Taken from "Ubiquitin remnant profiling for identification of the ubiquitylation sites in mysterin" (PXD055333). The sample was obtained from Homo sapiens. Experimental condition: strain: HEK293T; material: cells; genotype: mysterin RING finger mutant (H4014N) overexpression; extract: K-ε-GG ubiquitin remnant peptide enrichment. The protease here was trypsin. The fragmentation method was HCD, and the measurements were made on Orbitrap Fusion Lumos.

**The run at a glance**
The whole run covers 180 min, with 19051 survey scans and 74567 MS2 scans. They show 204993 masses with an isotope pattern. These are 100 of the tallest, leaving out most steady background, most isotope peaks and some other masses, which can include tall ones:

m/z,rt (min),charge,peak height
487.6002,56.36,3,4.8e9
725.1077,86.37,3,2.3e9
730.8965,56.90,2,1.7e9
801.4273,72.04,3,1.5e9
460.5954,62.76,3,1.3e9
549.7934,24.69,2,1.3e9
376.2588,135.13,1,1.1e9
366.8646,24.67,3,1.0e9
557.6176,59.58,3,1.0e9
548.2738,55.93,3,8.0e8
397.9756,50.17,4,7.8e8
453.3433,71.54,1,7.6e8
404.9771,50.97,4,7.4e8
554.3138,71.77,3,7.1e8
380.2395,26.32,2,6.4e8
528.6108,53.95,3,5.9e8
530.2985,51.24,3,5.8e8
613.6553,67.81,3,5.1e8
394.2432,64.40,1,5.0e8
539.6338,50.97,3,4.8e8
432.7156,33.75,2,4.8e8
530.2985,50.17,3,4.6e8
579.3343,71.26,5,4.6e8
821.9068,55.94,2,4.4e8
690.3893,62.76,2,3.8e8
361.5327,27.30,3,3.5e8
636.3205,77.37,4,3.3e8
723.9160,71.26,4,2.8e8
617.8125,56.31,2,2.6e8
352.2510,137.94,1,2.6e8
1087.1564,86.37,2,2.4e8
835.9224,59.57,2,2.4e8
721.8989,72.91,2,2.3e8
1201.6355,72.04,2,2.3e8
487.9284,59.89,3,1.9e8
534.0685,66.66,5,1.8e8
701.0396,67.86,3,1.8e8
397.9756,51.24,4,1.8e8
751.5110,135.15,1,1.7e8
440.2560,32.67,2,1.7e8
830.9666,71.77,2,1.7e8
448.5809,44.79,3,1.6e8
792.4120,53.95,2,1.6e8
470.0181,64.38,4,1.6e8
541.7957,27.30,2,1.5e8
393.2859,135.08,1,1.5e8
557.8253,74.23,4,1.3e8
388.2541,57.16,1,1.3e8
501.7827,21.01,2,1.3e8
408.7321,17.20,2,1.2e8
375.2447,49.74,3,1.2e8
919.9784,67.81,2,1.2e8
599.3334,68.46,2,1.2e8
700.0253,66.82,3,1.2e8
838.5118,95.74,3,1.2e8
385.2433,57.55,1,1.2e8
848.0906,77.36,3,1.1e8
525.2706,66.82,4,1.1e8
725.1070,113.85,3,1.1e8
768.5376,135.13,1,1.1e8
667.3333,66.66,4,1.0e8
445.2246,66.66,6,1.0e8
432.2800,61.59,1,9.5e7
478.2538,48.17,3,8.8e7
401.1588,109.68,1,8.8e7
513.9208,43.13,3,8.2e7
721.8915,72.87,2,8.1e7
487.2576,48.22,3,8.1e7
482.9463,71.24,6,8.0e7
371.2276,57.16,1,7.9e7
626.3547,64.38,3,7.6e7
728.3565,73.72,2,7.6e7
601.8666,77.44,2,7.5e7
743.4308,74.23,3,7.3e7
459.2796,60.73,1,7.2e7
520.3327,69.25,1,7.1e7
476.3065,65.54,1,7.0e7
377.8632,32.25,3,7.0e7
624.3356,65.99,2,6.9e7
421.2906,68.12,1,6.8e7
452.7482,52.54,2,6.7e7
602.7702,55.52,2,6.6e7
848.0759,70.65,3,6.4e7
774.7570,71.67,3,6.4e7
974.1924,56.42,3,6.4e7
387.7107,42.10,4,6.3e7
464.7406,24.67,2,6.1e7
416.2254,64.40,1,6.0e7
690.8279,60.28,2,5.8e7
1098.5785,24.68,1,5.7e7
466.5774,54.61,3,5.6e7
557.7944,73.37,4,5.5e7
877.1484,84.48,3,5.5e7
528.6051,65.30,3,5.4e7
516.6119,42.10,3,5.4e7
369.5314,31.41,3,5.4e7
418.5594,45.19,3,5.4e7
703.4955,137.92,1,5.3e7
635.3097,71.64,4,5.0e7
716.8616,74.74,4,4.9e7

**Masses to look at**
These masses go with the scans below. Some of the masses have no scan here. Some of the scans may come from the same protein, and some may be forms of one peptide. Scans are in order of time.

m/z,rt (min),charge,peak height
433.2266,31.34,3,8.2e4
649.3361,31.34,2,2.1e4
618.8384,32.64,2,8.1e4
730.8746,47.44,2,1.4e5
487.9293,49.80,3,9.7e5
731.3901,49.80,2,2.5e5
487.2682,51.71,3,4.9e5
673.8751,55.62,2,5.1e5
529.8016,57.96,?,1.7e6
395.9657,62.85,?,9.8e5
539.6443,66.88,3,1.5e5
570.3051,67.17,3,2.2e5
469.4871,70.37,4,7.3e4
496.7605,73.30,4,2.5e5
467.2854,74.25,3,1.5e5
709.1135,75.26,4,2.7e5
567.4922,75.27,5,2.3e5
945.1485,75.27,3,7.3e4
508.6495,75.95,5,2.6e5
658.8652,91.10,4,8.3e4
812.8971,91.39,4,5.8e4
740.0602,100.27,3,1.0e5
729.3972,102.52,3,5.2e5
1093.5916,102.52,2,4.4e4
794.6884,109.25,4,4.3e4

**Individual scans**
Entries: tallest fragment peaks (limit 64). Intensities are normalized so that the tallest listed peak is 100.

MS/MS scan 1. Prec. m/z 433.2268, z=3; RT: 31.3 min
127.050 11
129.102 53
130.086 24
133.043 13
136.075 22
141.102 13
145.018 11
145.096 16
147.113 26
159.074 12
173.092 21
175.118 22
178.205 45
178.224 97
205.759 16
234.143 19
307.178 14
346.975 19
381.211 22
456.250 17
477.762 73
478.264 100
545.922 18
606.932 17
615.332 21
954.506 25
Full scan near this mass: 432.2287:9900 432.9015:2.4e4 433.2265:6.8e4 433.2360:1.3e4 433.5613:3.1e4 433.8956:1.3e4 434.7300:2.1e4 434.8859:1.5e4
Peak labels: 129.102 is y1-18, 130.086 is y1-17, 145.096 is a2, 147.113 is y1, 173.092 is b2, 234.143 is y2, 381.211 is y3, 477.762 is y7^2+, 478.264 is y4, 615.332 is y5, 954.506 is y7
Ranking:
1. ATGNPK(+114.04)HPFSK [0.99]

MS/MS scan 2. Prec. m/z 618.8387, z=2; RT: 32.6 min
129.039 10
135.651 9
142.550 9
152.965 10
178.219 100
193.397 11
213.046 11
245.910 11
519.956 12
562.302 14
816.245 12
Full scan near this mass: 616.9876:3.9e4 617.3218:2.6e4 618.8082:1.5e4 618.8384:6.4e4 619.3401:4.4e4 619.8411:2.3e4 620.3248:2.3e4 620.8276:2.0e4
Peak labels: 562.302 is y5
Ranking:
1. VYLK(+114.04)GRSGDK [0.30]
2. VYLKGRSGDK(+114.04) [0.10]
3. another sequence or form [0.60]

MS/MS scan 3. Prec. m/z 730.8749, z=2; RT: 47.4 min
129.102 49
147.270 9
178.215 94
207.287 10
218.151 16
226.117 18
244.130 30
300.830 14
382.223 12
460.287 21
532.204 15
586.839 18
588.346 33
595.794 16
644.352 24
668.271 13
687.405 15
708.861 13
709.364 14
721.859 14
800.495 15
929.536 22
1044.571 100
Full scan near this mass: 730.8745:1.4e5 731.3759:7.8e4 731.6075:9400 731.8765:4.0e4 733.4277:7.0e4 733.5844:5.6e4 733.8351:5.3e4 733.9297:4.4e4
Peak labels: none
Ranking: no peptide assigned

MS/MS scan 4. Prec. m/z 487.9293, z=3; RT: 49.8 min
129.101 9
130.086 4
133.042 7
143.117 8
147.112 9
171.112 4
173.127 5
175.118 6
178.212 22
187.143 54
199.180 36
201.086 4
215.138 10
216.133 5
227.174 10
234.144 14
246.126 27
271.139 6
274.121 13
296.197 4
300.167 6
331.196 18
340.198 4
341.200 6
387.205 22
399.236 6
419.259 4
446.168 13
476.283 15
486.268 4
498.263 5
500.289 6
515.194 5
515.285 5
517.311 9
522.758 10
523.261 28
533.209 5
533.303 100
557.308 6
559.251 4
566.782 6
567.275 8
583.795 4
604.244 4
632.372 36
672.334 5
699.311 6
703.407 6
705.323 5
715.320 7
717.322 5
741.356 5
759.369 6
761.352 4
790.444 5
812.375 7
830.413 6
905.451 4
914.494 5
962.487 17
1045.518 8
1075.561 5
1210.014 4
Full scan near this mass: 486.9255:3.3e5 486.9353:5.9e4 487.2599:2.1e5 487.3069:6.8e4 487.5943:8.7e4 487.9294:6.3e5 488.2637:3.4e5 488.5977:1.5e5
Peak labels: 129.101 is y1-18, 130.086 is y1-17, 133.042 is C(cam) immonium, 143.117 is internal-LG-28, 147.112 is y1, 171.112 is internal-LG, 199.180 is a2, 216.133 is y2-18, 227.174 is b2, 234.144 is y2, 246.126 is internal-IC(+57.02)-28, 274.121 is internal-IC(+57.02), 300.167 is internal-GK(+114.04), 387.205 is b3, 399.236 is internal-VGK(+114.04), 446.168 is internal-C(+57.02)LGD, 476.283 is y3, 486.268 is internal-VGK(+114.04)S, 500.289 is b4, 515.285 is y4-18, 533.303 is y4, 557.308 is b5, 632.372 is y5, 672.334 is b6, 703.407 is y6, 741.356 is b7-18, 759.369 is b7, 790.444 is y7, 830.413 is b8, 962.487 is y9, 1075.561 is y10
Ranking:
1. IIC(+57.02)LGDSAVGK(+114.04)SK [0.99]

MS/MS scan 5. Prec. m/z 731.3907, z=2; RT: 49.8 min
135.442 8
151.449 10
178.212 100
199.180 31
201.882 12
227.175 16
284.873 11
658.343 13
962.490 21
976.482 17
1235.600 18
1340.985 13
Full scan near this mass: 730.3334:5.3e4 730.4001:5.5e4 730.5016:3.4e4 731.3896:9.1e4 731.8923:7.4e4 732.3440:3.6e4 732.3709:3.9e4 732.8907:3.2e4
Peak labels: 199.180 is a2, 227.175 is b2, 658.343 is b12^2+, 962.490 is y9, 1235.600 is y11
Ranking:
1. IIC(+57.02)LGDSAVGK(+114.04)SK [0.80]
2. IIC(+57.02)LGDSAVGKSK(+114.04) [0.10]

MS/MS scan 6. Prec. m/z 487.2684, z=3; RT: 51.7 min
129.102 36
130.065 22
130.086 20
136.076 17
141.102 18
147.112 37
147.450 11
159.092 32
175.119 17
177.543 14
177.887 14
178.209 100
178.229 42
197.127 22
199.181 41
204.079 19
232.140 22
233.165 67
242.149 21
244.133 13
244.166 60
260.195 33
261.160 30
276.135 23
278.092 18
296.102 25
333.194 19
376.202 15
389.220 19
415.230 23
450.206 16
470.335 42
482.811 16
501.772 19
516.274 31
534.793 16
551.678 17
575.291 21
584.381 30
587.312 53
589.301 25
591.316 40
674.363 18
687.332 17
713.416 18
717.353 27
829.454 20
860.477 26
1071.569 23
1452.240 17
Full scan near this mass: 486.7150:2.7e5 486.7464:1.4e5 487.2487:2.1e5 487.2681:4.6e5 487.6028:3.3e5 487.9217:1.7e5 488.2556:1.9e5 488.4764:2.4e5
Peak labels: 129.102 is y1-18, 130.086 is y1-17, 147.112 is y1, 233.165 is a2, 244.166 is y2, 261.160 is b2, 389.220 is b3, 415.230 is y4, 516.274 is y5, 587.312 is y6, 591.316 is y10-18^2+, 829.454 is y7, 1071.569 is y9
Ranking:
1. LFQLEK(+114.04)ATGNPK [0.99]

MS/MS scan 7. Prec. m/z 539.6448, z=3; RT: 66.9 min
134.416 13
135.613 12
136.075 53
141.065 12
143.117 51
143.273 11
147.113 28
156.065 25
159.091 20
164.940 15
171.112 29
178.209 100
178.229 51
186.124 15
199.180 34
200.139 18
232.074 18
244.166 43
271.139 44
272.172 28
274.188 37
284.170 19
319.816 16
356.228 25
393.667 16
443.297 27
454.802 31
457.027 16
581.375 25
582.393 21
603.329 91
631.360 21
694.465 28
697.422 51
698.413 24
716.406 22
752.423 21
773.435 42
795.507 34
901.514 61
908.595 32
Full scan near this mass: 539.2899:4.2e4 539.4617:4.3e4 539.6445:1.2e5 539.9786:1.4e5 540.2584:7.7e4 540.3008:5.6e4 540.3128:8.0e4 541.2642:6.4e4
Peak labels: 147.113 is y1, 244.166 is y2, 356.228 is b2, 443.297 is y4, 582.393 is b4, 603.329 is y5, 631.360 is y11^2+, 697.422 is b5, 716.406 is y6, 752.423 is y12^2+, 773.435 is y7, 901.514 is b7
Ranking:
1. LK(+114.04)LIDFGLC(+57.02)AKPK [0.99]

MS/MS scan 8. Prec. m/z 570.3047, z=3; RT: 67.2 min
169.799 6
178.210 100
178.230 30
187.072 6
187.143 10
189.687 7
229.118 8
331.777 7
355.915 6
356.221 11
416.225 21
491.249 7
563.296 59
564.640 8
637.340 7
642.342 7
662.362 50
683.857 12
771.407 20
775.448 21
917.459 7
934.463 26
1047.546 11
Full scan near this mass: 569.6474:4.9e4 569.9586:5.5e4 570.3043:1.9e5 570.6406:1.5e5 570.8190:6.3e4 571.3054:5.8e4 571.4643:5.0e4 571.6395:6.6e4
Peak labels: 416.225 is y4, 563.296 is y5, 662.362 is y6, 771.407 is b6, 775.448 is y7, 934.463 is b7, 1047.546 is b8
Ranking:
1. TK(+114.04)EQLGYIVFSGPR [0.90]

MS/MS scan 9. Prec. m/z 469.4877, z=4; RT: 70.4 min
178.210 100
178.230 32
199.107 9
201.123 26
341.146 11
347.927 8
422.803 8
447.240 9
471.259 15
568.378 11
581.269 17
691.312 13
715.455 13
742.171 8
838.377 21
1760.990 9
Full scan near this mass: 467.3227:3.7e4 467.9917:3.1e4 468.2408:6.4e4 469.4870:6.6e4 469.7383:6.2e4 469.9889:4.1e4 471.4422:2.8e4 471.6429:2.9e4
Peak labels: 201.123 is a2, 341.146 is internal-PEN, 447.240 is y3, 471.259 is b3, 691.312 is y5, 838.377 is y6
Ranking:
1. DLK(+114.04)PENLLFDEYHK [0.90]

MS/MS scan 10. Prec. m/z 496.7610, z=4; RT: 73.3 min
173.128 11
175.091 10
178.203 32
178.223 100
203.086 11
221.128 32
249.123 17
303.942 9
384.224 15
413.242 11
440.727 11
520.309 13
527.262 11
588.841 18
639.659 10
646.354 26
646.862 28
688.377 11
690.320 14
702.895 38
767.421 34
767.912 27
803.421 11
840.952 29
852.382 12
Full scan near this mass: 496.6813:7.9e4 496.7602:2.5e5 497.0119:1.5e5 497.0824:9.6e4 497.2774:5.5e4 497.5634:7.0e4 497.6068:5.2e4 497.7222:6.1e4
Peak labels: 175.091 is a2, 203.086 is b2, 588.841 is y8^2+, 646.354 is y9^2+, 646.862 is y9^2+ iso1, 702.895 is y10^2+, 767.421 is y11^2+, 840.952 is y12^2+
Ranking:
1. MATFEIDEK(+114.04)RFEIIK [0.80]
2. MATFEIDEKRFEIIK(+114.04) [0.10]

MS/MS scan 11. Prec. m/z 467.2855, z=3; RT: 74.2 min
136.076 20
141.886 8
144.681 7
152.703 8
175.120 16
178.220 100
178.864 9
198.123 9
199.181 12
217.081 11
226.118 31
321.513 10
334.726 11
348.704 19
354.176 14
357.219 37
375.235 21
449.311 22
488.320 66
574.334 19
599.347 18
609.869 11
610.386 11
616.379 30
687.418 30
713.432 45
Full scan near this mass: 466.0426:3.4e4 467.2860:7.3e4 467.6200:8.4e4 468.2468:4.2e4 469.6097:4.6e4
Peak labels: 175.120 is y1, 198.123 is internal-PQ-28, 226.118 is internal-PQ, 348.704 is y6-17^2+, 357.219 is y6^2+, 375.235 is y3, 488.320 is y4, 574.334 is b4, 599.347 is y5-17, 616.379 is y5, 687.418 is b5, 713.432 is y6
Ranking:
1. LK(+114.04)AFIPQLLSR [0.99]

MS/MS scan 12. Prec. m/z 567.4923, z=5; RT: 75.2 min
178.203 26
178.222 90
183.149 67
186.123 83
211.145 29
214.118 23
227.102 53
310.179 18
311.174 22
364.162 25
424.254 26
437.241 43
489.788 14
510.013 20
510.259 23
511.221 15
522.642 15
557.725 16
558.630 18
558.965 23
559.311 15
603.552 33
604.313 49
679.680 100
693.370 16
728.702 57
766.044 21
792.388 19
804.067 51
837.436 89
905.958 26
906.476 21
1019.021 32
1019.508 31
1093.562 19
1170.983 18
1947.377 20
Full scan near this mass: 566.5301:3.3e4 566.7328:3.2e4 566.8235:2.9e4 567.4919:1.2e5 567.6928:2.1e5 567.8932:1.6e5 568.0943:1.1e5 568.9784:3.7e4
Peak labels: 183.149 is internal-PL-28, 186.123 is a2, 211.145 is internal-PL, 214.118 is b2, 227.102 is internal-PE, 310.179 is y2, 311.174 is b3, 364.162 is internal-PEH, 424.254 is b4, 437.241 is internal-PLPE, 558.630 is y12^3+, 558.965 is y12^3+ iso1, 604.313 is y13^3+, 679.680 is y15^3+, 728.702 is y16^3+, 804.067 is y18^3+, 837.436 is y12^2+, 905.958 is y13^2+, 1019.021 is y15^2+
Ranking:
1. NVPLPEFPEHPFQEEHLK(+114.04)QLYK [0.90]

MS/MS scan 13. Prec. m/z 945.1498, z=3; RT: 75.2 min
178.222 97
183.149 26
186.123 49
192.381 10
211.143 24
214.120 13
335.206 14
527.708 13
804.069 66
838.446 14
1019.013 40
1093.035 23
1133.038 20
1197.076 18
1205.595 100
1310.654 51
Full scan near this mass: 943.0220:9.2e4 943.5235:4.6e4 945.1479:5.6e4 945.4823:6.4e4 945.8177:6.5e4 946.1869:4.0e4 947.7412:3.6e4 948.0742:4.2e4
Peak labels: 183.149 is internal-PL-28, 186.123 is a2, 211.143 is internal-PL, 214.120 is b2, 1019.013 is y15^2+, 1133.038 is b18-18^2+, 1197.076 is b19-18^2+, 1205.595 is y18^2+, 1310.654 is y20^2+
Ranking:
1. NVPLPEFPEHPFQEEHLK(+114.04)QLYK [0.55]
2. NVPLPEFPEHPFQEEHLKQLYK(+114.04) [0.05]
3. another sequence or form [0.40]

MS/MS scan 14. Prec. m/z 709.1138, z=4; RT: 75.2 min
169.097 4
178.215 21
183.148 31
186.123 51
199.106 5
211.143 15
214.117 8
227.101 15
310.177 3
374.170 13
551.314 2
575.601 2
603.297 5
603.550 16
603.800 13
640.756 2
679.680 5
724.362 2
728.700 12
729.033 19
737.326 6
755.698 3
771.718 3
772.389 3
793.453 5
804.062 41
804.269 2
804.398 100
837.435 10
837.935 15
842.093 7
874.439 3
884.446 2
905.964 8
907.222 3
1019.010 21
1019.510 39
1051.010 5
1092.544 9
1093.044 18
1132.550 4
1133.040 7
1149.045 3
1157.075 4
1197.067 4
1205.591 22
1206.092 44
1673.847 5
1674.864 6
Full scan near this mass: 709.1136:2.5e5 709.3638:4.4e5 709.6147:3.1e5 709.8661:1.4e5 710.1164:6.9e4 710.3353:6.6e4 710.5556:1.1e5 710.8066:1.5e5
Same neutral mass as scan 12, at another charge and at about the same time. Recurring here: scan 12's b2, y2, y12^2+, y13^2+, y15^2+, y15^3+, y16^3+ and y18^3+.
Peak labels: 183.148 is internal-PL-28, 186.123 is a2, 199.106 is internal-PE-28, 211.143 is internal-PL, 214.117 is b2, 227.101 is internal-PE, 310.177 is y2, 374.170 is internal-PEF, 551.314 is y4, 679.680 is y15^3+, 728.700 is y16^3+, 729.033 is y16^3+ iso1, 737.326 is internal-PEFPEH, 771.718 is y17^3+, 793.453 is y5, 804.062 is y18^3+, 804.398 is b19^3+, 837.435 is y12^2+, 837.935 is y12^2+ iso1, 842.093 is b20^3+, 905.964 is y13^2+, 1019.010 is y15^2+, 1019.510 is y15^2+ iso1, 1092.544 is y16^2+, 1093.044 is y16^2+ iso1, 1133.040 is b18-18^2+, 1157.075 is y17^2+, 1197.067 is b19-18^2+, 1205.591 is y18^2+, 1206.092 is b19^2+, 1673.847 is y12, 1674.864 is y12 iso1
Ranking:
1. NVPLPEFPEHPFQEEHLK(+114.04)QLYK [0.99]

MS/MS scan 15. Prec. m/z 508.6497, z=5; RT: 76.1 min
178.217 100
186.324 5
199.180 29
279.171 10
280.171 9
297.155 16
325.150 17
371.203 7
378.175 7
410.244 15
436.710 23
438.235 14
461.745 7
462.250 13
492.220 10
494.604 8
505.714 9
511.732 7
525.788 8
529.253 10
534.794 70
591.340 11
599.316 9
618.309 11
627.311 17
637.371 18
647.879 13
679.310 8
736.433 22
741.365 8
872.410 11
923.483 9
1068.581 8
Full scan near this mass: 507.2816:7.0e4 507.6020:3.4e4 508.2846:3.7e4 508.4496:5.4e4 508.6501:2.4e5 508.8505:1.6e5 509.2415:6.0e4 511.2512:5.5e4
Peak labels: none
Ranking: unidentified

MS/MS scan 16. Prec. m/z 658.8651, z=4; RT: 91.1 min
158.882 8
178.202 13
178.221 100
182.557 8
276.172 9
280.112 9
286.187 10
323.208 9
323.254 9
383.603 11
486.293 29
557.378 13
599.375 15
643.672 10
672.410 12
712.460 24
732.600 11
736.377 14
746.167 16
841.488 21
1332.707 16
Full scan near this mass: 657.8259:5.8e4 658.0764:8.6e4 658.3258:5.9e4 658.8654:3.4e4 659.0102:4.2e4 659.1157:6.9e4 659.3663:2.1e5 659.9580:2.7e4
Peak labels: 276.172 is b2, 486.293 is y4, 599.375 is y5, 712.460 is y6, 841.488 is y7, 1332.707 is b10
Ranking:
1. FKLPTK(+114.04)NEFIPTNFEILPLEK [0.80]
2. FK(+114.04)LPTKNEFIPTNFEILPLEK [0.10]

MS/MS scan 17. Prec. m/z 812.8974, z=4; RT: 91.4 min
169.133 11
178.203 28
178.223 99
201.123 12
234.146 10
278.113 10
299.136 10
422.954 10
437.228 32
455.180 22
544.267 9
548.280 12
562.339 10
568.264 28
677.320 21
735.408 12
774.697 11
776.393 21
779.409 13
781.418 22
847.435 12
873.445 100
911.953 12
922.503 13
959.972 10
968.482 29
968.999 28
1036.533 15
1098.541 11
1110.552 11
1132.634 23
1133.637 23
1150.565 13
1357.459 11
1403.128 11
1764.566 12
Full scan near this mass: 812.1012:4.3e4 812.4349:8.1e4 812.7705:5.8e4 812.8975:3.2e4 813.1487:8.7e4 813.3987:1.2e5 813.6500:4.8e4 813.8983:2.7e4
Peak labels: 201.123 is b2, 234.146 is y2, 437.228 is y7^2+, 548.280 is y4, 677.320 is y5, 776.393 is y6, 781.418 is b12^2+, 873.445 is y7, 959.972 is b15-17^2+, 968.482 is b15^2+
Ranking:
1. ISMK(+114.04)NLLNHPWIMQDYNYPVEWQSK [0.90]

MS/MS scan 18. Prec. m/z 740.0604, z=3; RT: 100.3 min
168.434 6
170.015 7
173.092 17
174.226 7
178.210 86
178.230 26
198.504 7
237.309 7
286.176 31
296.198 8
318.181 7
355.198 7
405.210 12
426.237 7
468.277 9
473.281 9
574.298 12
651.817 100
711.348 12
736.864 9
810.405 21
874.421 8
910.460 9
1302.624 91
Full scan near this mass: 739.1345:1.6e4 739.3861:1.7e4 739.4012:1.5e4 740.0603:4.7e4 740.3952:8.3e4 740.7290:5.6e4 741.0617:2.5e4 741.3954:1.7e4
Peak labels: 173.092 is b2, 286.176 is b3, 318.181 is internal-LFG, 405.210 is internal-SLFG, 468.277 is b5-18, 574.298 is y5, 651.817 is y10^2+, 711.348 is y6, 736.864 is y12^2+, 810.405 is y13^2+, 874.421 is y7, 910.460 is y15^2+, 1302.624 is y10
Ranking:
1. TALLSLFGIPLW(+31.99)YHSQSPR [0.85]
2. another sequence or form [0.15]

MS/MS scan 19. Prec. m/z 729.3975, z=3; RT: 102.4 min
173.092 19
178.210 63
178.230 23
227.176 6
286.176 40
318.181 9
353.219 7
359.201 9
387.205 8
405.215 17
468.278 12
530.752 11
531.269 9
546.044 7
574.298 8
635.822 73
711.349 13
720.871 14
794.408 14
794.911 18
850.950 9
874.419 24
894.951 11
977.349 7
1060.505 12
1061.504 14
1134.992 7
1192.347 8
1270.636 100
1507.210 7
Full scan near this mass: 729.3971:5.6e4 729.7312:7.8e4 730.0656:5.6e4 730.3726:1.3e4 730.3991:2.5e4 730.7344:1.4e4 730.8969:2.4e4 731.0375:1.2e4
Relative to scan 18, this peptide measures about 31.99 Da lighter. Shared peaks include scan 18's b2, b3, y5, y6 and y7. Moved by the same mass, divided by the ion's charge: scan 18's y10 to 1270.636, y10^2+ to 635.822, y12^2+ to 720.871, y13^2+ to 794.408.
Peak labels: 173.092 is b2, 227.176 is internal-LL, 286.176 is b3, 318.181 is internal-LFG, 359.201 is y3, 405.215 is internal-SLFG, 468.278 is b5-18, 530.752 is y8^2+, 574.298 is y5, 635.822 is y10^2+, 711.349 is y6, 720.871 is y12^2+, 794.408 is y13^2+, 794.911 is y13^2+ iso1, 850.950 is y14^2+, 874.419 is y7, 1060.505 is y8, 1061.504 is y8 iso1, 1270.636 is y10
Ranking:
1. TALLSLFGIPLWYHSQSPR [0.99]

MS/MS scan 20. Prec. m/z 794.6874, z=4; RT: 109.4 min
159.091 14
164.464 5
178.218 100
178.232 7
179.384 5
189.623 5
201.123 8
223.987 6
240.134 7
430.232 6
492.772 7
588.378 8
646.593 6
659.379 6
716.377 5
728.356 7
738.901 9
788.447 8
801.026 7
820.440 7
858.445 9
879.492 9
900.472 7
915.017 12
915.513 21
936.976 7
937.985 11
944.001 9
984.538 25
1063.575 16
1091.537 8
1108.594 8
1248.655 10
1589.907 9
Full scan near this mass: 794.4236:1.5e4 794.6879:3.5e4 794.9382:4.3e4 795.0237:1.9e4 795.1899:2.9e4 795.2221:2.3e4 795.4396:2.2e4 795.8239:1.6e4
Peak labels: 240.134 is internal-PAA, 588.378 is y6, 738.901 is b13^2+, 788.447 is y8, 879.492 is b16^2+, 915.017 is b17^2+, 915.513 is b17^2+ iso1, 1063.575 is y10, 1248.655 is y12, 1589.907 is b14
Ranking:
1. LLGLGQK(+114.04)HLVMGDIPAAVNAFQEAASLLGK [0.90]

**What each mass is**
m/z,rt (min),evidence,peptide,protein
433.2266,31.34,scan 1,ATGNPK(+114.04)HPFSK,IDE
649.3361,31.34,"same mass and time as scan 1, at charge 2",ATGNPK(+114.04)HPFSK,IDE
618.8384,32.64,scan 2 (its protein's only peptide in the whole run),VYLK(+114.04)GRSGDK (only a guess),"TUFT1, if the peptide is right (rests on one peptide)"
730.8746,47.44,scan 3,unassigned,-
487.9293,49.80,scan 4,IIC(+57.02)LGDSAVGK(+114.04)SK,RABL2A (or a close relative)
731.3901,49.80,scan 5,IIC(+57.02)LGDSAVGK(+114.04)SK (site uncertain),RABL2A (or a close relative)
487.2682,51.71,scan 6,LFQLEK(+114.04)ATGNPK,IDE
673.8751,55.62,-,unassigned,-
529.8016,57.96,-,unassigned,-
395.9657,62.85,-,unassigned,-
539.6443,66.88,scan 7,LK(+114.04)LIDFGLC(+57.02)AKPK,MELK
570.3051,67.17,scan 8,TK(+114.04)EQLGYIVFSGPR,IDE
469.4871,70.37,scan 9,DLK(+114.04)PENLLFDEYHK,MELK
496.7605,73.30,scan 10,MATFEIDEK(+114.04)RFEIIK (site uncertain),IDE
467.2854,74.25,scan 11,LK(+114.04)AFIPQLLSR,IDE
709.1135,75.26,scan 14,NVPLPEFPEHPFQEEHLK(+114.04)QLYK,IDE
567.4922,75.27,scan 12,NVPLPEFPEHPFQEEHLK(+114.04)QLYK,IDE
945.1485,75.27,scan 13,NVPLPEFPEHPFQEEHLK(+114.04)QLYK (uncertain),"IDE, if the peptide is right"
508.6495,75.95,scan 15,unassigned,-
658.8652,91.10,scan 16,FKLPTK(+114.04)NEFIPTNFEILPLEK (site uncertain),IDE
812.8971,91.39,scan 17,ISMK(+114.04)NLLNHPWIMQDYNYPVEWQSK,MELK
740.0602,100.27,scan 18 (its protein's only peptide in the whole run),TALLSLFGIPLW(+31.99)YHSQSPR,SUN2 (rests on one peptide)
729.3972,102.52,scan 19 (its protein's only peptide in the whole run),TALLSLFGIPLWYHSQSPR,SUN2 (rests on one peptide)
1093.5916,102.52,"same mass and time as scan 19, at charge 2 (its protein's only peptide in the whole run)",TALLSLFGIPLWYHSQSPR,SUN2 (rests on one peptide)
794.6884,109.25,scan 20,LLGLGQK(+114.04)HLVMGDIPAAVNAFQEAASLLGK,NASP

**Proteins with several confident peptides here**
- Scans 1, 6, 8, 10, 11, 12, 14 and 16: 7 peptides of Insulin-degrading enzyme (IDE, P14735). These scans cover residues 201-217, 282-303, 522-542, 649-663, 712-722 and 825-838 of its 1019 residues. Scan 13 may belong here too.
- Scans 7, 9 and 17: 3 peptides of Maternal embryonic leucine zipper kinase (MELK, Q14680). These scans cover residues 132-158 and 252-276 of its 651 residues.